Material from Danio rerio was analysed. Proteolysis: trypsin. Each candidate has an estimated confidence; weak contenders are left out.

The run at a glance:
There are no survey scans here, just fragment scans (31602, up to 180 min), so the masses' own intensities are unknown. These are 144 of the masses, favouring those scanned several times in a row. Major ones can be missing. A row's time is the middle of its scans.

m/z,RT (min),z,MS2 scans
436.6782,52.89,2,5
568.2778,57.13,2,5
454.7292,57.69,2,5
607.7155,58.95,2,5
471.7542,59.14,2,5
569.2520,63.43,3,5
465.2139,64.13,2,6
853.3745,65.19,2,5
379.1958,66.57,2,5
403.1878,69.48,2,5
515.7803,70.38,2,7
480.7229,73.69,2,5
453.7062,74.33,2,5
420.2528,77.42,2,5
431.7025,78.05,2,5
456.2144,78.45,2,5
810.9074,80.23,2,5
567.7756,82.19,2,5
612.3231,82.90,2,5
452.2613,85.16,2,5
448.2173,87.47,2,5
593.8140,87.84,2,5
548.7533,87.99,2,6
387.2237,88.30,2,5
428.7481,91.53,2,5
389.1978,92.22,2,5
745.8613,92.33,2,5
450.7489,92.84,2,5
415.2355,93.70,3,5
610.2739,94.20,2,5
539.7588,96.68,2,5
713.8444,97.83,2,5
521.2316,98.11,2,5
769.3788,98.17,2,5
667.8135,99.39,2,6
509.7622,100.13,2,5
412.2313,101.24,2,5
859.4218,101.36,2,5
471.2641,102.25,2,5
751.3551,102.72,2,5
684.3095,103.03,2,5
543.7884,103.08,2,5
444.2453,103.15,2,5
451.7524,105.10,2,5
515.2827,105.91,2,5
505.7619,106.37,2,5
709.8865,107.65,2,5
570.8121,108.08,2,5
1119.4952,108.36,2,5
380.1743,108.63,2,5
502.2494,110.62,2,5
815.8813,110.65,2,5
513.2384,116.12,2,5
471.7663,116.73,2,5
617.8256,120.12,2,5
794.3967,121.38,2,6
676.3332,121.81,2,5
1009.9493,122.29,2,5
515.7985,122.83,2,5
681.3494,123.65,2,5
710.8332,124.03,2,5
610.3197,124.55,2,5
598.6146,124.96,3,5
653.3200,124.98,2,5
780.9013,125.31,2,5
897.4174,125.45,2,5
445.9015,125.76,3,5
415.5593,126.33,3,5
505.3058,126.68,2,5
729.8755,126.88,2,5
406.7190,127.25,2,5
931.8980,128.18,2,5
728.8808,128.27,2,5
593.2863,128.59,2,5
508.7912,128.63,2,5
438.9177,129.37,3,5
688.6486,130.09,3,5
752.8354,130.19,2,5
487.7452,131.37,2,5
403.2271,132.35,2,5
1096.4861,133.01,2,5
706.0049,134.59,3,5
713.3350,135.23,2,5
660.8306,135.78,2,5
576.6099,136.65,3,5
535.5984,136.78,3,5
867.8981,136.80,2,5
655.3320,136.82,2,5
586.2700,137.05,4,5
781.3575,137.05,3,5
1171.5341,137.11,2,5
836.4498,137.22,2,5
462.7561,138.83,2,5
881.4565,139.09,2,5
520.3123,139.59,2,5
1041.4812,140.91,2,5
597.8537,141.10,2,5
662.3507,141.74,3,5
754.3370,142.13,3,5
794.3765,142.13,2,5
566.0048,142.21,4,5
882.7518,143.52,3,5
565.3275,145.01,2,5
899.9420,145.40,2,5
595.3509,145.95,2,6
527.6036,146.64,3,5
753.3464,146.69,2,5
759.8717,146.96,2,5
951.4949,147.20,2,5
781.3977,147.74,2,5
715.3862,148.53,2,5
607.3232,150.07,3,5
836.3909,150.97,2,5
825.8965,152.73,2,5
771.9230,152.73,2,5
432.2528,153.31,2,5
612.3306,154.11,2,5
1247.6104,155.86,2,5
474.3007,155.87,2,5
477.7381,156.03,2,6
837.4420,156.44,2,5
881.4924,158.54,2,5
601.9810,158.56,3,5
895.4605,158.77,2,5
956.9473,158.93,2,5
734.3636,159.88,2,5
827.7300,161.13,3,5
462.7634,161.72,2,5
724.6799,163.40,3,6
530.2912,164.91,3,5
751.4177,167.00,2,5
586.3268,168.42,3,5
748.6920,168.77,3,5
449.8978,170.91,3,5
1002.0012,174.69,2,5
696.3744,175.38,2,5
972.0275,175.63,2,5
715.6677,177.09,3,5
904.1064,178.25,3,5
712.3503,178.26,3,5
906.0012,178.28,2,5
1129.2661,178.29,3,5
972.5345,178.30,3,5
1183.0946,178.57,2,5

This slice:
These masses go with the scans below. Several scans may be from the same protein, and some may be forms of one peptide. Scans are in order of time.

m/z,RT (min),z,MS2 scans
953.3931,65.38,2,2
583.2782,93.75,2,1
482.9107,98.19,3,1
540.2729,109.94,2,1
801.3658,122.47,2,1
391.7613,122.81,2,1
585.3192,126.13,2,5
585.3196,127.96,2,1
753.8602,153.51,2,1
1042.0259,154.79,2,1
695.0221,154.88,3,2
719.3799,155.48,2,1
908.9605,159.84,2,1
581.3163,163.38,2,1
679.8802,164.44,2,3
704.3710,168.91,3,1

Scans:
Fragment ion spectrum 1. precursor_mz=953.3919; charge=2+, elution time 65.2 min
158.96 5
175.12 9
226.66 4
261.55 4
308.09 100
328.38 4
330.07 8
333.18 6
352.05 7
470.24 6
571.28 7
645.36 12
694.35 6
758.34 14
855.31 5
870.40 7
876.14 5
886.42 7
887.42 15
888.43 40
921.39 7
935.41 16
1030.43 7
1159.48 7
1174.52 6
Best candidate: LGM[Oxidation]GQEDEDTQDTHGEK (very likely, 90%)
From: Nexilin isoform X1 (nexn, A0AC58G827)
Fragment assignments:
158.96 5 ?
175.12 9 ?
226.66 4 ?
261.55 4 ?
308.09 100 ?
328.38 4 ?
330.07 8 ?
333.18 6 y3
352.05 7 ?
470.24 6 y4
571.28 7 y5
645.36 12 ?
694.35 6 ?
758.34 14 ?
855.31 5 ?
870.40 7 ?
876.14 5 ?
886.42 7 ?
887.42 15 ?
888.43 40 ?
921.39 7 prec-CH4SO(2+)
935.41 16 ?
1030.43 7 ?
1159.48 7 y10
1174.52 6 ?

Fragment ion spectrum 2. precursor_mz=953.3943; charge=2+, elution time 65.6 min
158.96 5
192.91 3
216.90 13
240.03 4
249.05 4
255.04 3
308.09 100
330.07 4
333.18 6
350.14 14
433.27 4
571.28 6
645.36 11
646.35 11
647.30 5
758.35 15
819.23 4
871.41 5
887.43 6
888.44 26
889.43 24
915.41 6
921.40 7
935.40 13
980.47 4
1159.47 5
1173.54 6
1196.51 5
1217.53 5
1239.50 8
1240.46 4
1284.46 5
The same precursor as scan 1 and at about the same time. The peaks in common include that scan's y3, y5 and y10.
Best candidate: LGM[Oxidation]GQEDEDTQDTHGEK (very likely, 90%)
From: Nexilin isoform X1 (nexn, A0AC58G827)
Fragment assignments:
158.96 5 ?
192.91 3 ?
216.90 13 ?
240.03 4 ?
249.05 4 ?
255.04 3 ?
308.09 100 ?
330.07 4 ?
333.18 6 y3
350.14 14 ?
433.27 4 ?
571.28 6 y5
645.36 11 ?
646.35 11 ?
647.30 5 ?
758.35 15 ?
819.23 4 ?
871.41 5 ?
887.43 6 ?
888.44 26 ?
889.43 24 ?
915.41 6 y8
921.40 7 prec-CH4SO(2+)
935.40 13 ?
980.47 4 ?
1159.47 5 y10
1173.54 6 ?
1196.51 5 ?
1217.53 5 ?
1239.50 8 ?
1240.46 4 ?
1284.46 5 ?

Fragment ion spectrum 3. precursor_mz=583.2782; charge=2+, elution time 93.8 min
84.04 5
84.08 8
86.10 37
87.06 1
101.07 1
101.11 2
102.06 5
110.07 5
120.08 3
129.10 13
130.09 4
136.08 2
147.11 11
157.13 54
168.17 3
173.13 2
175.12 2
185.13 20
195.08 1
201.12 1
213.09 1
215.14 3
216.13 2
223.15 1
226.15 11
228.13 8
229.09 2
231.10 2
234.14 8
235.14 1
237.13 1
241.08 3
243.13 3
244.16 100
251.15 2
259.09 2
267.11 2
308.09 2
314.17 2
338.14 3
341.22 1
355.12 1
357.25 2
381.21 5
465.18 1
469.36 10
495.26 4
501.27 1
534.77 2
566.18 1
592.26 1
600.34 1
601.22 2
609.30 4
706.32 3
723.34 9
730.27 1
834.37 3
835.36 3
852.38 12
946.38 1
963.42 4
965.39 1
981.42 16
Best candidate: ALEENNNFSK (near certain, 99%)
From: Stathmin (stmn1a, Q1RLQ1)
Fragment assignments:
84.04 5 Imm-E-H2O
84.08 8 Imm-K-NH3
86.10 37 Imm-L/I
87.06 1 Imm-N
101.07 1 ?
101.11 2 Imm-K
102.06 5 Imm-E
110.07 5 ?
120.08 3 Imm-F
129.10 13 y1-H2O
130.09 4 y1-NH3
136.08 2 ?
147.11 11 y1
157.13 54 a2
168.17 3 ?
173.13 2 ?
175.12 2 ?
185.13 20 b2
195.08 1 ?
201.12 1 ?
213.09 1 ?
215.14 3 int. LE-CO
216.13 2 y2-H2O
223.15 1 ?
226.15 11 ?
228.13 8 ?
229.09 2 int. NN
231.10 2 int. EE-CO
234.14 8 y2
235.14 1 ?
237.13 1 ?
241.08 3 int. EE-H2O
243.13 3 int. LE
244.16 100 ?
251.15 2 ?
259.09 2 int. EE
267.11 2 ?
308.09 2 ?
314.17 2 b3
338.14 3 ?
341.22 1 ?
355.12 1 ?
357.25 2 ?
381.21 5 y3
465.18 1 ?
469.36 10 ?
495.26 4 y4
501.27 1 ?
534.77 2 ?
566.18 1 ?
592.26 1 ?
600.34 1 ?
601.22 2 ?
609.30 4 y5
706.32 3 y6-NH3
723.34 9 y6
730.27 1 ?
834.37 3 y7-H2O
835.36 3 y7-NH3
852.38 12 y7
946.38 1 ?
963.42 4 y8-H2O
965.39 1 ?
981.42 16 y8

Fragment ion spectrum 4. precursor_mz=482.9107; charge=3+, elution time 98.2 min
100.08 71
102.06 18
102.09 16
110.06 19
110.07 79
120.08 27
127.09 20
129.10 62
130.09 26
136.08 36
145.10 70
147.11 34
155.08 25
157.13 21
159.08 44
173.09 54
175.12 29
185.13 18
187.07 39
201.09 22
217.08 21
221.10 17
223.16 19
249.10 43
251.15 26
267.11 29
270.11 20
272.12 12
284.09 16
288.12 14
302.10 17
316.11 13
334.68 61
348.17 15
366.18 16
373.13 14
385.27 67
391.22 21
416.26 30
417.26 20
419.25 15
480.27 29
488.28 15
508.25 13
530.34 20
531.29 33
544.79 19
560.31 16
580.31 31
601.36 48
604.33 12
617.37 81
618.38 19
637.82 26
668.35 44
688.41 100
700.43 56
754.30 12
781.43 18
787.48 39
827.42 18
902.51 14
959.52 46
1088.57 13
Best candidate: [Gln->pyro-Glu]-QQKFDEAAASLQK (toss-up, 50%)
From: Gamma-soluble NSF attachment protein (napga, F1RC32), if the peptide is right
Fragment assignments:
100.08 71 ?
102.06 18 Imm-E
102.09 16 ?
110.06 19 ?
110.07 79 ?
120.08 27 Imm-F
127.09 20 ?
129.10 62 ?
130.09 26 y1-NH3
136.08 36 ?
145.10 70 ?
147.11 34 y1
155.08 25 ?
157.13 21 ?
159.08 44 ?
173.09 54 ?
175.12 29 ?
185.13 18 ?
187.07 39 ?
201.09 22 ?
217.08 21 ?
221.10 17 ?
223.16 19 ?
249.10 43 ?
251.15 26 ?
267.11 29 ?
270.11 20 ?
272.12 12 ?
284.09 16 ?
288.12 14 ?
302.10 17 ?
316.11 13 ?
334.68 61 ?
348.17 15 ?
366.18 16 ?
373.13 14 ?
385.27 67 ?
391.22 21 ?
416.26 30 ?
417.26 20 ?
419.25 15 ?
480.27 29 ?
488.28 15 ?
508.25 13 ?
530.34 20 ?
531.29 33 ?
544.79 19 ?
560.31 16 ?
580.31 31 ?
601.36 48 ?
604.33 12 y11(2+)
617.37 81 y6
618.38 19 ?
637.82 26 ?
668.35 44 ?
688.41 100 y7
700.43 56 ?
754.30 12 ?
781.43 18 ?
787.48 39 ?
827.42 18 ?
902.51 14 ?
959.52 46 ?
1088.57 13 ?

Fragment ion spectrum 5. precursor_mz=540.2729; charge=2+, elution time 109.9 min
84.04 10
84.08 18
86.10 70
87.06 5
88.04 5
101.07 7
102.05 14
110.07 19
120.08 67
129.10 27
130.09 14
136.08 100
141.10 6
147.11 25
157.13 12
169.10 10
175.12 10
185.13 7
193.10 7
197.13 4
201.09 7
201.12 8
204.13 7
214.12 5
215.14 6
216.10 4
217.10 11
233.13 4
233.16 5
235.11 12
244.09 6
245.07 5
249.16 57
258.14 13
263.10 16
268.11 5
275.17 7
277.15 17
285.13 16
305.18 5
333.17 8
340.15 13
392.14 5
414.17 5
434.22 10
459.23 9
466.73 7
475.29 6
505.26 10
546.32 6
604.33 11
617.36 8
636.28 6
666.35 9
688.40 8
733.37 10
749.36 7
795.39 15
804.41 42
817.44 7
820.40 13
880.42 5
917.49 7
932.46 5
Best candidate: FDEAAASLQK (near certain, 99%)
From: Gamma-soluble NSF attachment protein (napga, F1RC32)
Fragment assignments:
84.04 10 Imm-E-H2O
84.08 18 Imm-K-NH3
86.10 70 Imm-L/I
87.06 5 ?
88.04 5 Imm-D
101.07 7 Imm-Q
102.05 14 Imm-E
110.07 19 ?
120.08 67 Imm-F
129.10 27 y1-H2O
130.09 14 y1-NH3
136.08 100 ?
141.10 6 ?
147.11 25 y1
157.13 12 ?
169.10 10 ?
175.12 10 ?
185.13 7 ?
193.10 7 ?
197.13 4 ?
201.09 7 ?
201.12 8 ?
204.13 7 ?
214.12 5 int. AAA
215.14 6 ?
216.10 4 ?
217.10 11 ?
233.13 4 ?
233.16 5 ?
235.11 12 a2
244.09 6 ?
245.07 5 ?
249.16 57 ?
258.14 13 y2-NH3
263.10 16 b2
268.11 5 ?
275.17 7 y2
277.15 17 ?
285.13 16 ?
305.18 5 ?
333.17 8 ?
340.15 13 ?
392.14 5 b3
414.17 5 ?
434.22 10 ?
459.23 9 ?
466.73 7 y9(2+)
475.29 6 y4
505.26 10 ?
546.32 6 y5
604.33 11 ?
617.36 8 y6
636.28 6 ?
666.35 9 ?
688.40 8 y7
733.37 10 ?
749.36 7 ?
795.39 15 ?
804.41 42 ?
817.44 7 y8
820.40 13 ?
880.42 5 ?
917.49 7 ?
932.46 5 y9
Looks chimeric with: YLAEVATGEK (2+), giving 277.15 b2; 333.17 y3; 434.22 y4; 505.26 y5; 604.33 y6; 733.37 y7; 804.41 y8; 917.49 y9

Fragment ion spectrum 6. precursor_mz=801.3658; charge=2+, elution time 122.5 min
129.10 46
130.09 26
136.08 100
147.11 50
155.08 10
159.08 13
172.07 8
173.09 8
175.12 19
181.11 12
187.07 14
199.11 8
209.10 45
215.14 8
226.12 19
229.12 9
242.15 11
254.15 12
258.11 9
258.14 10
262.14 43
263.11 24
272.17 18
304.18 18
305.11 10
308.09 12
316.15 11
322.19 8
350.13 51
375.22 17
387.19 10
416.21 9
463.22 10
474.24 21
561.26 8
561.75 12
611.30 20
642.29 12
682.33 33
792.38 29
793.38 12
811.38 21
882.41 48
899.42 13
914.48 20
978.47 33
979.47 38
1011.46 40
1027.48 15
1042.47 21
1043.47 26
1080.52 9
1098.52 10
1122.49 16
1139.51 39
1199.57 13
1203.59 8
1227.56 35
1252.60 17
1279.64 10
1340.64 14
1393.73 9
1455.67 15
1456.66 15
Best candidate: DAYLQEAEAHANNR (near certain, 99%)
From: Gamma-soluble NSF attachment protein (napga, F1RC32)
Fragment assignments:
129.10 46 ?
130.09 26 ?
136.08 100 Imm-Y
147.11 50 ?
155.08 10 ?
159.08 13 a2
172.07 8 ?
173.09 8 ?
175.12 19 y1
181.11 12 ?
187.07 14 b2
199.11 8 ?
209.10 45 ?
215.14 8 ?
226.12 19 ?
229.12 9 ?
242.15 11 ?
254.15 12 ?
258.11 9 ?
258.14 10 ?
262.14 43 ?
263.11 24 ?
272.17 18 ?
304.18 18 ?
305.11 10 ?
308.09 12 ?
316.15 11 ?
322.19 8 ?
350.13 51 b3
375.22 17 ?
387.19 10 ?
416.21 9 ?
463.22 10 b4
474.24 21 y4
561.26 8 y10-H2O(2+)
561.75 12 y10-NH3(2+)
611.30 20 y5
642.29 12 ?
682.33 33 y6
792.38 29 ?
793.38 12 ?
811.38 21 y7
882.41 48 y8
899.42 13 ?
914.48 20 ?
978.47 33 ?
979.47 38 ?
1011.46 40 y9
1027.48 15 ?
1042.47 21 ?
1043.47 26 ?
1080.52 9 ?
1098.52 10 ?
1122.49 16 y10-NH3
1139.51 39 y10
1199.57 13 ?
1203.59 8 ?
1227.56 35 ?
1252.60 17 y11
1279.64 10 ?
1340.64 14 ?
1393.73 9 ?
1455.67 15 ?
1456.66 15 ?
Looks chimeric with: ENAIDRAEQAEIDK (2+), giving 147.11 y1; 262.14 y2; 375.22 y3; 899.42 b8; 1027.48 b9; 1098.52 b10; 1227.56 b11; 1340.64 b12; 1455.67 b13

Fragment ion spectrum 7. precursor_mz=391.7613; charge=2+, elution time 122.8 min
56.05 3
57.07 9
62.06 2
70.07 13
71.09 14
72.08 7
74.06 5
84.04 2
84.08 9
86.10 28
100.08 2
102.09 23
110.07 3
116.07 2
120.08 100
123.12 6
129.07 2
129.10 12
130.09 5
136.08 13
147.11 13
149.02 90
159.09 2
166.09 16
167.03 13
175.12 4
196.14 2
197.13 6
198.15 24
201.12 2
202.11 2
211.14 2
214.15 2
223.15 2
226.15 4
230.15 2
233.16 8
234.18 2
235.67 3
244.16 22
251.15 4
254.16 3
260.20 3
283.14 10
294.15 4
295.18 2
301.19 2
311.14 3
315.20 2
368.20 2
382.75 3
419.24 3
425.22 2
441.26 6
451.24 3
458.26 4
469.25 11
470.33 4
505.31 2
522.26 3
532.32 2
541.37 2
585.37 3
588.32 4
Best candidate: QIAPLLK (very likely, 90%)
From: Homeobox protein cut-like (cux1a, E7F4J9)
Fragment assignments:
56.05 3 ?
57.07 9 ?
62.06 2 ?
70.07 13 Imm-P
71.09 14 ?
72.08 7 ?
74.06 5 ?
84.04 2 Imm-Q-NH3
84.08 9 Imm-K-NH3
86.10 28 Imm-L/I
100.08 2 ?
102.09 23 ?
110.07 3 ?
116.07 2 ?
120.08 100 ?
123.12 6 ?
129.07 2 ?
129.10 12 y1-H2O
130.09 5 y1-NH3
136.08 13 ?
147.11 13 y1
149.02 90 ?
159.09 2 ?
166.09 16 ?
167.03 13 ?
175.12 4 ?
196.14 2 ?
197.13 6 ?
198.15 24 ?
201.12 2 ?
202.11 2 ?
211.14 2 ?
214.15 2 a2
223.15 2 ?
226.15 4 ?
230.15 2 ?
233.16 8 ?
234.18 2 ?
235.67 3 y4(2+)
244.16 22 ?
251.15 4 ?
254.16 3 ?
260.20 3 y2
283.14 10 ?
294.15 4 ?
295.18 2 b3-H2O
301.19 2 ?
311.14 3 ?
315.20 2 ?
368.20 2 ?
382.75 3 prec-H2O(2+)
419.24 3 ?
425.22 2 ?
441.26 6 ?
451.24 3 ?
458.26 4 ?
469.25 11 ?
470.33 4 y4
505.31 2 b5-H2O
522.26 3 ?
532.32 2 ?
541.37 2 y5
585.37 3 ?
588.32 4 ?

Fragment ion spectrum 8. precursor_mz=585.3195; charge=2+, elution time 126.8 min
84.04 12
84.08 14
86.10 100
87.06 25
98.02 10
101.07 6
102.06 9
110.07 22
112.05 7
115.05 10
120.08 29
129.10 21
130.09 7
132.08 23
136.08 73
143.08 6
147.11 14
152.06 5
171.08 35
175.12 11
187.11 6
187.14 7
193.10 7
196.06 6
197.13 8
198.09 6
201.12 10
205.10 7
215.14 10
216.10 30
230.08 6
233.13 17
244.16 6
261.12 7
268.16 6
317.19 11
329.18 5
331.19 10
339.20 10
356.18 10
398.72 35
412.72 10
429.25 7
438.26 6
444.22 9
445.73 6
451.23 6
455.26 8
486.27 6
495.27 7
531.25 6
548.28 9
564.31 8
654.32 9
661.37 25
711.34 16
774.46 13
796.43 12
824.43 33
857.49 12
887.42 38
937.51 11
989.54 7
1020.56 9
Best candidate: TLEFGLQPHK (likely, 65%)
From: G/T mismatch-specific thymine DNA glycosylase (tdg.1, Q503G3), if the peptide is right
Fragment assignments:
84.04 12 Imm-E-H2O
84.08 14 Imm-K-NH3
86.10 100 Imm-L/I
87.06 25 ?
98.02 10 ?
101.07 6 Imm-Q
102.06 9 Imm-E
110.07 22 Imm-H
112.05 7 ?
115.05 10 ?
120.08 29 Imm-F
129.10 21 y1-H2O
130.09 7 y1-NH3
132.08 23 ?
136.08 73 ?
143.08 6 ?
147.11 14 y1
152.06 5 ?
171.08 35 ?
175.12 11 ?
187.11 6 ?
187.14 7 a2
193.10 7 ?
196.06 6 ?
197.13 8 b2-H2O
198.09 6 ?
201.12 10 ?
205.10 7 ?
215.14 10 b2
216.10 30 ?
230.08 6 ?
233.13 17 ?
244.16 6 ?
261.12 7 ?
268.16 6 ?
317.19 11 ?
329.18 5 ?
331.19 10 ?
339.20 10 int. LQP
356.18 10 ?
398.72 35 ?
412.72 10 ?
429.25 7 ?
438.26 6 ?
444.22 9 ?
445.73 6 ?
451.23 6 ?
455.26 8 ?
486.27 6 ?
495.27 7 ?
531.25 6 ?
548.28 9 b5
564.31 8 ?
654.32 9 ?
661.37 25 b6
711.34 16 ?
774.46 13 ?
796.43 12 ?
824.43 33 ?
857.49 12 ?
887.42 38 ?
937.51 11 ?
989.54 7 ?
1020.56 9 ?

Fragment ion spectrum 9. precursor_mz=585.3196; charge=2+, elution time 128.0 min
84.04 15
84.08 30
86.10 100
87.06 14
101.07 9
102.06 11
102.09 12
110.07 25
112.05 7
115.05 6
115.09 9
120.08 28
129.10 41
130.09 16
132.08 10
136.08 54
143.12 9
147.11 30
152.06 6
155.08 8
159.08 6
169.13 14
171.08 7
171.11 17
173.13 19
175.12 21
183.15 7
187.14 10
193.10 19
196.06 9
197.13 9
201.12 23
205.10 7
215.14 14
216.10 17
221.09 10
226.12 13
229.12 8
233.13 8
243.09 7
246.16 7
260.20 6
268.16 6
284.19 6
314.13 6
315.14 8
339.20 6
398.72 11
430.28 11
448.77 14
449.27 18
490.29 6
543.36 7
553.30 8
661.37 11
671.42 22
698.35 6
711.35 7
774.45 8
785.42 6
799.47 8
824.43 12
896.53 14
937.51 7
Best candidate: TLEFGLQPHK (very likely, 90%)
From: G/T mismatch-specific thymine DNA glycosylase (tdg.1, Q503G3)
Fragment assignments:
84.04 15 Imm-E-H2O
84.08 30 Imm-K-NH3
86.10 100 Imm-L/I
87.06 14 ?
101.07 9 Imm-Q
102.06 11 Imm-E
102.09 12 ?
110.07 25 Imm-H
112.05 7 ?
115.05 6 ?
115.09 9 ?
120.08 28 Imm-F
129.10 41 y1-H2O
130.09 16 y1-NH3
132.08 10 ?
136.08 54 ?
143.12 9 ?
147.11 30 y1
152.06 6 ?
155.08 8 ?
159.08 6 ?
169.13 14 ?
171.08 7 ?
171.11 17 ?
173.13 19 ?
175.12 21 ?
183.15 7 ?
187.14 10 a2
193.10 19 ?
196.06 9 ?
197.13 9 b2-H2O
201.12 23 ?
205.10 7 ?
215.14 14 b2
216.10 17 ?
221.09 10 ?
226.12 13 ?
229.12 8 ?
233.13 8 ?
243.09 7 ?
246.16 7 ?
260.20 6 ?
268.16 6 ?
284.19 6 ?
314.13 6 ?
315.14 8 ?
339.20 6 int. LQP
398.72 11 ?
430.28 11 ?
448.77 14 ?
449.27 18 ?
490.29 6 ?
543.36 7 ?
553.30 8 ?
661.37 11 b6
671.42 22 ?
698.35 6 ?
711.35 7 ?
774.45 8 ?
785.42 6 ?
799.47 8 ?
824.43 12 ?
896.53 14 ?
937.51 7 ?

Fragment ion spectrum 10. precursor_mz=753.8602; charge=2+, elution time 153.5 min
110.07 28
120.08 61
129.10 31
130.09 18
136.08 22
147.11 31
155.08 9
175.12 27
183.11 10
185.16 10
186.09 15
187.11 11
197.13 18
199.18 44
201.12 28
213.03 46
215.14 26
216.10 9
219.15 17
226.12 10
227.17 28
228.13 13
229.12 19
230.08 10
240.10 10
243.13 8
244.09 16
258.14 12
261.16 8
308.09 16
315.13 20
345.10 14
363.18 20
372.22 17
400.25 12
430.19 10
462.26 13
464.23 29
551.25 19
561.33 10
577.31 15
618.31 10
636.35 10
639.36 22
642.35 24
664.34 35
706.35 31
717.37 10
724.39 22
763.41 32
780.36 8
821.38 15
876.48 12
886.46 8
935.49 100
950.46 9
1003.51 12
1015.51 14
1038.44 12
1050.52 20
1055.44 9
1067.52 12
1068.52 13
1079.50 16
Best candidate: ANEIEAVM[Oxidation]TDLER (very likely, 90%)
From: Homeobox protein cut-like (cux1a, E7F4J9)
Fragment assignments:
110.07 28 ?
120.08 61 ?
129.10 31 ?
130.09 18 ?
136.08 22 ?
147.11 31 ?
155.08 9 ?
175.12 27 y1
183.11 10 ?
185.16 10 ?
186.09 15 b2
187.11 11 ?
197.13 18 ?
199.18 44 ?
201.12 28 ?
213.03 46 ?
215.14 26 ?
216.10 9 ?
219.15 17 ?
226.12 10 ?
227.17 28 ?
228.13 13 ?
229.12 19 ?
230.08 10 ?
240.10 10 ?
243.13 8 ?
244.09 16 ?
258.14 12 ?
261.16 8 ?
308.09 16 ?
315.13 20 b3
345.10 14 ?
363.18 20 ?
372.22 17 ?
400.25 12 ?
430.19 10 ?
462.26 13 ?
464.23 29 ?
551.25 19 ?
561.33 10 ?
577.31 15 ?
618.31 10 ?
636.35 10 ?
639.36 22 ?
642.35 24 ?
664.34 35 ?
706.35 31 ?
717.37 10 ?
724.39 22 ?
763.41 32 ?
780.36 8 y6
821.38 15 ?
876.48 12 ?
886.46 8 y8-CH4SO
935.49 100 ?
950.46 9 y8
1003.51 12 ?
1015.51 14 y9-CH4SO
1038.44 12 ?
1050.52 20 ?
1055.44 9 ?
1067.52 12 ?
1068.52 13 ?
1079.50 16 y9
Looks chimeric with: LGEHNIVINEGTEQFITSEK (3+), giving 147.11 y1; 363.18 y3; 464.23 y4; 551.25 b5; 664.34 b6; 724.39 y6; 763.41 b7

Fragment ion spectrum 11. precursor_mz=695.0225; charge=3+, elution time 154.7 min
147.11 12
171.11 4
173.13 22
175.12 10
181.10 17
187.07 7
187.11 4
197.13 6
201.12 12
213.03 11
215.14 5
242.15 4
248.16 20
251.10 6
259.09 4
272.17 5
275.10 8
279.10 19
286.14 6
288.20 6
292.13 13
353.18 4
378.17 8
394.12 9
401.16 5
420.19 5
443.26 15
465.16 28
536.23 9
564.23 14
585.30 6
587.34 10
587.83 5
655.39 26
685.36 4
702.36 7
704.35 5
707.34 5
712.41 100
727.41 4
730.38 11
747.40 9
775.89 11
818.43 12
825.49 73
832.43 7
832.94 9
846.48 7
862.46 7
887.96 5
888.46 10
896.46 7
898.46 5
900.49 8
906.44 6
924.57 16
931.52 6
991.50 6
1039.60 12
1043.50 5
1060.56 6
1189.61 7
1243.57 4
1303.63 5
Best candidate: YQQLFDDLRGQSEAAITK (very likely, 90%)
From: DNA replication licensing factor MCM4 (mcm4, Q6NZV2)
Fragment assignments:
147.11 12 y1
171.11 4 ?
173.13 22 ?
175.12 10 ?
181.10 17 ?
187.07 7 ?
187.11 4 ?
197.13 6 ?
201.12 12 ?
213.03 11 ?
215.14 5 ?
242.15 4 ?
248.16 20 y2
251.10 6 ?
259.09 4 ?
272.17 5 ?
275.10 8 b2-NH3
279.10 19 ?
286.14 6 ?
288.20 6 ?
292.13 13 b2
353.18 4 ?
378.17 8 ?
394.12 9 ?
401.16 5 ?
420.19 5 b3
443.26 15 ?
465.16 28 ?
536.23 9 ?
564.23 14 ?
585.30 6 ?
587.34 10 y11(2+)
587.83 5 ?
655.39 26 ?
685.36 4 ?
702.36 7 y13(2+)
704.35 5 ?
707.34 5 ?
712.41 100 ?
727.41 4 ?
730.38 11 ?
747.40 9 ?
775.89 11 y14(2+)
818.43 12 ?
825.49 73 ?
832.43 7 y15(2+)
832.94 9 y15(2+) isotope
846.48 7 ?
862.46 7 ?
887.96 5 y16-NH3(2+)
888.46 10 y16-NH3(2+) isotope
896.46 7 y16(2+)
898.46 5 ?
900.49 8 ?
906.44 6 ?
924.57 16 ?
931.52 6 ?
991.50 6 ?
1039.60 12 ?
1043.50 5 ?
1060.56 6 y10
1189.61 7 ?
1243.57 4 ?
1303.63 5 ?
Looks chimeric with: ADYDVIGPQALAR (2+), giving 175.12 y1; 187.07 b2; 465.16 b4; 564.23 b5; 655.39 y6; 712.41 y7; 825.49 y8

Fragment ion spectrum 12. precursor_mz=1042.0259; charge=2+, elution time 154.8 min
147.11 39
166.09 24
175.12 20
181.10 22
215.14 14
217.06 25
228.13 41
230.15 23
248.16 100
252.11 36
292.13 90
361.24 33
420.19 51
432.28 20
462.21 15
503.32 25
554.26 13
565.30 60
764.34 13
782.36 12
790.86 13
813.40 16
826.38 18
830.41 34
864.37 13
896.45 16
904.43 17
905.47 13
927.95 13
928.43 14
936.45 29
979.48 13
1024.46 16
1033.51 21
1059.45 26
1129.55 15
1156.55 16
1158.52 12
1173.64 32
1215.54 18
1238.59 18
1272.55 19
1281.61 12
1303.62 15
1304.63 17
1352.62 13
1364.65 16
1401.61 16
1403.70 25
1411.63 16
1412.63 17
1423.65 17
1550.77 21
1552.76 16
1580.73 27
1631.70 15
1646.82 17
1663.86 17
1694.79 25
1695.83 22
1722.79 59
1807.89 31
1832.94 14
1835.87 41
The same neutral mass as scan 11, at another charge and at about the same time. Recurring here: scan 11's b2, b3, y1, y2 and y16(2+).
Best candidate: YQQLFDDLRGQSEAAITK (near certain, 99%)
From: DNA replication licensing factor MCM4 (mcm4, Q6NZV2)
Fragment assignments:
147.11 39 y1
166.09 24 ?
175.12 20 ?
181.10 22 ?
215.14 14 int. IT
217.06 25 ?
228.13 41 ?
230.15 23 y2-H2O
248.16 100 y2
252.11 36 ?
292.13 90 b2
361.24 33 y3
420.19 51 b3
432.28 20 y4
462.21 15 ?
503.32 25 y5
554.26 13 ?
565.30 60 ?
764.34 13 ?
782.36 12 b13-NH3(2+)
790.86 13 b13(2+)
813.40 16 ?
826.38 18 b14(2+)
830.41 34 y8-NH3
864.37 13 ?
896.45 16 y16(2+)
904.43 17 ?
905.47 13 ?
927.95 13 ?
928.43 14 ?
936.45 29 ?
979.48 13 ?
1024.46 16 ?
1033.51 21 prec-NH3(2+)
1059.45 26 ?
1129.55 15 ?
1156.55 16 ?
1158.52 12 ?
1173.64 32 y11
1215.54 18 ?
1238.59 18 ?
1272.55 19 ?
1281.61 12 ?
1303.62 15 ?
1304.63 17 ?
1352.62 13 ?
1364.65 16 b11
1401.61 16 ?
1403.70 25 y13
1411.63 16 ?
1412.63 17 ?
1423.65 17 ?
1550.77 21 y14
1552.76 16 ?
1580.73 27 b13
1631.70 15 ?
1646.82 17 y15-NH3
1663.86 17 y15
1694.79 25 a15
1695.83 22 ?
1722.79 59 b15
1807.89 31 a16
1832.94 14 ?
1835.87 41 b16

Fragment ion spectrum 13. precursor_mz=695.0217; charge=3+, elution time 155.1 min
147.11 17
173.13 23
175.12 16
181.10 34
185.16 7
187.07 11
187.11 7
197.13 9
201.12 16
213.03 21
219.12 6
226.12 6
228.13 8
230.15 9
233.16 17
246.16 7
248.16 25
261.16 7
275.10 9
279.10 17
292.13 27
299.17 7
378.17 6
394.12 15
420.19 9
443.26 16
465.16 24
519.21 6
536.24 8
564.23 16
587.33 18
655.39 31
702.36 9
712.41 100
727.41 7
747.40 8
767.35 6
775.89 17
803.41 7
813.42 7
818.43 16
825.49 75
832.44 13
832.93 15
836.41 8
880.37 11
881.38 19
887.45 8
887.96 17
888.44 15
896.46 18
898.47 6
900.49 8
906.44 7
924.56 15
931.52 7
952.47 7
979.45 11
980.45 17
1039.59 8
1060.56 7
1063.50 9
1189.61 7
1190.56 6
The same precursor as scan 11 and at about the same time. The peaks in common include that scan's b3, y1, y2, y11(2+), y13(2+), y14(2+), y15(2+) and y16(2+).
Best candidate: YQQLFDDLRGQSEAAITK (very likely, 90%)
From: DNA replication licensing factor MCM4 (mcm4, Q6NZV2)
Fragment assignments:
147.11 17 y1
173.13 23 ?
175.12 16 ?
181.10 34 ?
185.16 7 ?
187.07 11 ?
187.11 7 ?
197.13 9 ?
201.12 16 ?
213.03 21 ?
219.12 6 ?
226.12 6 ?
228.13 8 ?
230.15 9 y2-H2O
233.16 17 ?
246.16 7 ?
248.16 25 y2
261.16 7 ?
275.10 9 b2-NH3
279.10 17 ?
292.13 27 b2
299.17 7 ?
378.17 6 ?
394.12 15 ?
420.19 9 b3
443.26 16 ?
465.16 24 ?
519.21 6 ?
536.24 8 ?
564.23 16 ?
587.33 18 y11(2+)
655.39 31 ?
702.36 9 y13(2+)
712.41 100 ?
727.41 7 ?
747.40 8 ?
767.35 6 ?
775.89 17 y14(2+)
803.41 7 ?
813.42 7 ?
818.43 16 ?
825.49 75 ?
832.44 13 y15(2+)
832.93 15 y15(2+) isotope
836.41 8 ?
880.37 11 ?
881.38 19 ?
887.45 8 ?
887.96 17 y16-NH3(2+)
888.44 15 ?
896.46 18 y16(2+)
898.47 6 ?
900.49 8 ?
906.44 7 ?
924.56 15 ?
931.52 7 ?
952.47 7 ?
979.45 11 ?
980.45 17 ?
1039.59 8 ?
1060.56 7 ?
1063.50 9 ?
1189.61 7 ?
1190.56 6 ?
Looks chimeric with: ADYDVIGPQALAR (2+), giving 175.12 y1; 187.07 b2; 246.16 y2; 465.16 b4; 564.23 b5; 655.39 y6; 712.41 y7; 825.49 y8; 924.56 y9; 1039.59 y10

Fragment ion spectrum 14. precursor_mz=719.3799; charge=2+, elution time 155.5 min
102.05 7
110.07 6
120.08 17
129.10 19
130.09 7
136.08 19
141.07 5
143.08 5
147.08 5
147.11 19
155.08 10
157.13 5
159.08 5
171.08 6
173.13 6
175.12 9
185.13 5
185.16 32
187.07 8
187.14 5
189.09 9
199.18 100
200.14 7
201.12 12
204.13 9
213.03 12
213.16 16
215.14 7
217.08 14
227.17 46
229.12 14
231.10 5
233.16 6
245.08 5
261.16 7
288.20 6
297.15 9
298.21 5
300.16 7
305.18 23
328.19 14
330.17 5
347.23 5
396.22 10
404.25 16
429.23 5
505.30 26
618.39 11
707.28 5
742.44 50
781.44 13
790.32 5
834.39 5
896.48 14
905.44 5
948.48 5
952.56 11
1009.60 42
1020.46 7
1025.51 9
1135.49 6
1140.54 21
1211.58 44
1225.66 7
Best candidate: LLADEDYLTVTGK (near certain, 99%)
From: DNA replication licensing factor MCM4 (mcm4, Q6NZV2)
Fragment assignments:
102.05 7 Imm-E
110.07 6 ?
120.08 17 ?
129.10 19 y1-H2O
130.09 7 y1-NH3
136.08 19 Imm-Y
141.07 5 int. TG-H2O
143.08 5 ?
147.08 5 ?
147.11 19 y1
155.08 10 ?
157.13 5 int. LA-CO
159.08 5 int. TG
171.08 6 ?
173.13 6 int. TV-CO
175.12 9 ?
185.13 5 int. LA
185.16 32 ?
187.07 8 int. AD
187.14 5 int. LT-CO
189.09 9 ?
199.18 100 a2
200.14 7 ?
201.12 12 int. TV
204.13 9 y2
213.03 12 ?
213.16 16 ?
215.14 7 int. LT
217.08 14 int. DE-CO
227.17 46 b2
229.12 14 ?
231.10 5 ?
233.16 6 ?
245.08 5 int. DE
261.16 7 ?
288.20 6 ?
297.15 9 ?
298.21 5 b3
300.16 7 int. LAD
305.18 23 y3
328.19 14 ?
330.17 5 ?
347.23 5 ?
396.22 10 ?
404.25 16 y4
429.23 5 ?
505.30 26 y5
618.39 11 ?
707.28 5 ?
742.44 50 ?
781.44 13 y7
790.32 5 ?
834.39 5 ?
896.48 14 y8
905.44 5 ?
948.48 5 ?
952.56 11 ?
1009.60 42 ?
1020.46 7 ?
1025.51 9 y9
1135.49 6 ?
1140.54 21 y10
1211.58 44 y11
1225.66 7 ?

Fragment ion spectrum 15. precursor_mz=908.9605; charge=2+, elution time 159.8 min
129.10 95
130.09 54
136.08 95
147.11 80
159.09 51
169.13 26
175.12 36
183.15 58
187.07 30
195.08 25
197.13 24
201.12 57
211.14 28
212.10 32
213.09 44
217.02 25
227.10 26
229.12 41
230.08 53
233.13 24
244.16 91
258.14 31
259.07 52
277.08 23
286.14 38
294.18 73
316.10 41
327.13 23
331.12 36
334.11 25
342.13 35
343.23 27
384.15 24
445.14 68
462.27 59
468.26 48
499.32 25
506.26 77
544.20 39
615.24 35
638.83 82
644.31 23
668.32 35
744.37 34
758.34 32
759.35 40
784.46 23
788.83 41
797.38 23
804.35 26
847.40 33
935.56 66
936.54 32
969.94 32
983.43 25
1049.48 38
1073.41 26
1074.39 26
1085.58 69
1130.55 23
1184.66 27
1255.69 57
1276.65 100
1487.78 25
Best candidate: EM[Oxidation]GEVAVSDVGLDGVVPK (very likely, 90%)
From: Homeobox protein cut-like (cux1a, E7F4J9)
Fragment assignments:
129.10 95 y1-H2O
130.09 54 y1-NH3
136.08 95 ?
147.11 80 y1
159.09 51 ?
169.13 26 ?
175.12 36 ?
183.15 58 ?
187.07 30 ?
195.08 25 ?
197.13 24 ?
201.12 57 ?
211.14 28 ?
212.10 32 ?
213.09 44 b2-CH4SO
217.02 25 ?
227.10 26 ?
229.12 41 ?
230.08 53 ?
233.13 24 ?
244.16 91 y2
258.14 31 int. AVS
259.07 52 b2-H2O
277.08 23 b2
286.14 38 int. GEV
294.18 73 ?
316.10 41 b3-H2O
327.13 23 ?
331.12 36 ?
334.11 25 b3
342.13 35 ?
343.23 27 y3
384.15 24 ?
445.14 68 b4-H2O
462.27 59 ?
468.26 48 ?
499.32 25 y5
506.26 77 ?
544.20 39 b5-H2O
615.24 35 b6-H2O
638.83 82 ?
644.31 23 ?
668.32 35 b7-CH4SO
744.37 34 ?
758.34 32 ?
759.35 40 ?
784.46 23 y8
788.83 41 ?
797.38 23 ?
804.35 26 ?
847.40 33 ?
935.56 66 ?
936.54 32 ?
969.94 32 ?
983.43 25 ?
1049.48 38 ?
1073.41 26 ?
1074.39 26 ?
1085.58 69 y11
1130.55 23 ?
1184.66 27 y12
1255.69 57 y13
1276.65 100 ?
1487.78 25 ?

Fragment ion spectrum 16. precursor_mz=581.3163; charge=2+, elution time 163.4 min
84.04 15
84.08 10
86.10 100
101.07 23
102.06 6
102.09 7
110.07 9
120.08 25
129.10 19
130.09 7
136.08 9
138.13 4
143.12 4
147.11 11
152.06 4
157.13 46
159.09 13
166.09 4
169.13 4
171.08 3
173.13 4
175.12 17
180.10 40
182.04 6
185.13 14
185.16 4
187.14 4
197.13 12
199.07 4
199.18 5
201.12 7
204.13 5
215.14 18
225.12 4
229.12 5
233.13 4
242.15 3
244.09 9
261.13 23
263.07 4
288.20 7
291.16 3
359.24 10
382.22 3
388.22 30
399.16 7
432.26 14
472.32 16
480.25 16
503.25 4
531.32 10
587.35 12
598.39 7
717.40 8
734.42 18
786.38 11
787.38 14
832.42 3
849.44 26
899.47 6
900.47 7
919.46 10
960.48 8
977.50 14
Best candidate: ALQDFDLALR (near certain, 99%)
From: RNA helicase (ddx27, Q6DRN0)
Fragment assignments:
84.04 15 Imm-Q-NH3
84.08 10 ?
86.10 100 Imm-L/I
101.07 23 Imm-Q
102.06 6 ?
102.09 7 ?
110.07 9 ?
120.08 25 Imm-F
129.10 19 ?
130.09 7 ?
136.08 9 ?
138.13 4 ?
143.12 4 ?
147.11 11 ?
152.06 4 ?
157.13 46 a2
159.09 13 ?
166.09 4 ?
169.13 4 ?
171.08 3 ?
173.13 4 ?
175.12 17 y1
180.10 40 ?
182.04 6 ?
185.13 14 b2
185.16 4 ?
187.14 4 ?
197.13 12 ?
199.07 4 ?
199.18 5 ?
201.12 7 int. DL-CO
204.13 5 ?
215.14 18 ?
225.12 4 ?
229.12 5 int. DL
233.13 4 ?
242.15 3 int. LQ
244.09 9 int. QD
261.13 23 ?
263.07 4 ?
288.20 7 y2
291.16 3 ?
359.24 10 y3
382.22 3 ?
388.22 30 ?
399.16 7 ?
432.26 14 ?
472.32 16 y4
480.25 16 y8-H2O(2+)
503.25 4 ?
531.32 10 ?
587.35 12 y5
598.39 7 ?
717.40 8 ?
734.42 18 y6
786.38 11 ?
787.38 14 ?
832.42 3 y7-NH3
849.44 26 y7
899.47 6 ?
900.47 7 ?
919.46 10 ?
960.48 8 y8-NH3
977.50 14 y8

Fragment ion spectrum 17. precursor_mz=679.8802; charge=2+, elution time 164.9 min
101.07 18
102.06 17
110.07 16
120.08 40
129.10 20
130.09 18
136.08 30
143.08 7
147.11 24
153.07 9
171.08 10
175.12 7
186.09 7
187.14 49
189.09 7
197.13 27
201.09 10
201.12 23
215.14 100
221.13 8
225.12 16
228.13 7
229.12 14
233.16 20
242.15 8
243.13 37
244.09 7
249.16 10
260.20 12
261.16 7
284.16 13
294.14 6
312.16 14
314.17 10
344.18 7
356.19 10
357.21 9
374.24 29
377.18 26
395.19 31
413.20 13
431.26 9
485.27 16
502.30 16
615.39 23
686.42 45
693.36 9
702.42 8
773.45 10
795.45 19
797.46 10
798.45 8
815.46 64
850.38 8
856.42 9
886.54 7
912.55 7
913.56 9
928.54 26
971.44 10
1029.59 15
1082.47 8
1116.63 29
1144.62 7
Best candidate: TIEELASQLNLK (very likely, 95%) / TIEELASLQNLK (long shot, 5%)
Two adjacent residues could be the other way round.
From: Homeobox protein cut-like (cux1a, E7F4J9)
Fragment assignments, assuming the first:
101.07 18 Imm-Q
102.06 17 Imm-E
110.07 16 ?
120.08 40 ?
129.10 20 y1-H2O
130.09 18 y1-NH3
136.08 30 ?
143.08 7 ?
147.11 24 y1
153.07 9 ?
171.08 10 ?
175.12 7 ?
186.09 7 ?
187.14 49 a2
189.09 7 ?
197.13 27 b2-H2O
201.09 10 ?
201.12 23 ?
215.14 100 b2
221.13 8 ?
225.12 16 ?
228.13 7 ?
229.12 14 ?
233.16 20 ?
242.15 8 ?
243.13 37 ?
244.09 7 ?
249.16 10 ?
260.20 12 y2
261.16 7 ?
284.16 13 ?
294.14 6 ?
312.16 14 ?
314.17 10 int. ELA
344.18 7 b3
356.19 10 ?
357.21 9 y3-NH3
374.24 29 y3
377.18 26 ?
395.19 31 ?
413.20 13 ?
431.26 9 ?
485.27 16 ?
502.30 16 ?
615.39 23 y5
686.42 45 ?
693.36 9 ?
702.42 8 y6
773.45 10 y7
795.45 19 ?
797.46 10 ?
798.45 8 ?
815.46 64 ?
850.38 8 ?
856.42 9 ?
886.54 7 y8
912.55 7 ?
913.56 9 ?
928.54 26 ?
971.44 10 ?
1029.59 15 ?
1082.47 8 ?
1116.63 29 ?
1144.62 7 y10
Looks chimeric with: FLQDYFDGNLK (2+), giving 261.16 b2; 431.26 y4; 693.36 y6; 856.42 y7; 971.44 y8

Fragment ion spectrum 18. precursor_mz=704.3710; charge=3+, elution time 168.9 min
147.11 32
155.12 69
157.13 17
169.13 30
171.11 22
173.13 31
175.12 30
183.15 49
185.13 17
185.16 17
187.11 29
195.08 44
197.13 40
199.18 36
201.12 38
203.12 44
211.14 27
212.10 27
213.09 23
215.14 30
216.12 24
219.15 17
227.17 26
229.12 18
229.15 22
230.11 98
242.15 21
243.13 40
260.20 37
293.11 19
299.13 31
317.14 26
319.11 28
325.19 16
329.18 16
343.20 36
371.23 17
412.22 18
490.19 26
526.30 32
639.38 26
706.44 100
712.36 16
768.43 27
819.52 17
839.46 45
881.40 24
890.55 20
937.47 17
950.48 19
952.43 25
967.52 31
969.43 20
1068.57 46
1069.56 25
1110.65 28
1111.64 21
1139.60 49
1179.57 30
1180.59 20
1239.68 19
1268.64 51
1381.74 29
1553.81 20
Best candidate: TQSLQTALEATQAELHELK (near certain, 99%)
From: Homeobox protein cut-like (cux1a, E7F4J9)
Fragment assignments:
147.11 32 y1
155.12 69 ?
157.13 17 ?
169.13 30 ?
171.11 22 ?
173.13 31 ?
175.12 30 ?
183.15 49 ?
185.13 17 ?
185.16 17 ?
187.11 29 ?
195.08 44 ?
197.13 40 ?
199.18 36 ?
201.12 38 ?
203.12 44 ?
211.14 27 ?
212.10 27 b2-H2O
213.09 23 b2-NH3
215.14 30 ?
216.12 24 ?
219.15 17 ?
227.17 26 ?
229.12 18 ?
229.15 22 ?
230.11 98 b2
242.15 21 ?
243.13 40 ?
260.20 37 y2
293.11 19 ?
299.13 31 b3-H2O
317.14 26 b3
319.11 28 ?
325.19 16 int. LQT-H2O
329.18 16 int. QSL
343.20 36 int. LQT
371.23 17 y3-H2O
412.22 18 b4-H2O
490.19 26 ?
526.30 32 y4
639.38 26 y5
706.44 100 ?
712.36 16 b7-H2O
768.43 27 y6
819.52 17 ?
839.46 45 y7
881.40 24 ?
890.55 20 ?
937.47 17 ?
950.48 19 y8-NH3
952.43 25 ?
967.52 31 y8
969.43 20 ?
1068.57 46 y9
1069.56 25 ?
1110.65 28 ?
1111.64 21 ?
1139.60 49 y10
1179.57 30 ?
1180.59 20 ?
1239.68 19 ?
1268.64 51 y11
1381.74 29 y12
1553.81 20 y14

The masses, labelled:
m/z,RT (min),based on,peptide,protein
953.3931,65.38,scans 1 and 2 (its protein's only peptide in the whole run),LGM[Oxidation]GQEDEDTQDTHGEK,nexn (rests on one peptide)
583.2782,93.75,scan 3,ALEENNNFSK,stmn1a
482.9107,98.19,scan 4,[Gln->pyro-Glu]-QQKFDEAAASLQK (only a guess),"napga, if the peptide is right"
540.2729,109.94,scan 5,FDEAAASLQK,napga
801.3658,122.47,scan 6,DAYLQEAEAHANNR,napga
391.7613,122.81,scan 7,QIAPLLK,cux1a
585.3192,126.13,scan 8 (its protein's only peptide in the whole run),TLEFGLQPHK (uncertain),"tdg.1, if the peptide is right (rests on one peptide)"
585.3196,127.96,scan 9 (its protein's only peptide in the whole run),TLEFGLQPHK,tdg.1 (rests on one peptide)
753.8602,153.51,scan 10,ANEIEAVM[Oxidation]TDLER,cux1a
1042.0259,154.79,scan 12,YQQLFDDLRGQSEAAITK,mcm4
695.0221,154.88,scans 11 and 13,YQQLFDDLRGQSEAAITK,mcm4
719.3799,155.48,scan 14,LLADEDYLTVTGK,mcm4
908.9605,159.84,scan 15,EM[Oxidation]GEVAVSDVGLDGVVPK,cux1a
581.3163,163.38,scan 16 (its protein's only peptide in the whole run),ALQDFDLALR,ddx27 (rests on one peptide)
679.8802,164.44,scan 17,TIEELASQLNLK,cux1a
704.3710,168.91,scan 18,TQSLQTALEATQAELHELK,cux1a

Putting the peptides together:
- Scans 5 and 6: 2 peptides of Gamma-soluble NSF attachment protein (napga, F1RC32). These scans cover residues 55-68 and 169-178 of its 308 residues. Scan 4 may belong here too.
- Scans 7, 10, 15, 17 and 18: 5 peptides of Homeobox protein cut-like (cux1a, E7F4J9). These scans cover residues 63-69, 218-236, 247-259, 861-878 and 1325-1336 of its 1495 residues.
- Scans 11, 12, 13 and 14: 2 peptides of DNA replication licensing factor MCM4 (mcm4, Q6NZV2). These scans cover residues 802-819 and 828-840 of its 845 residues.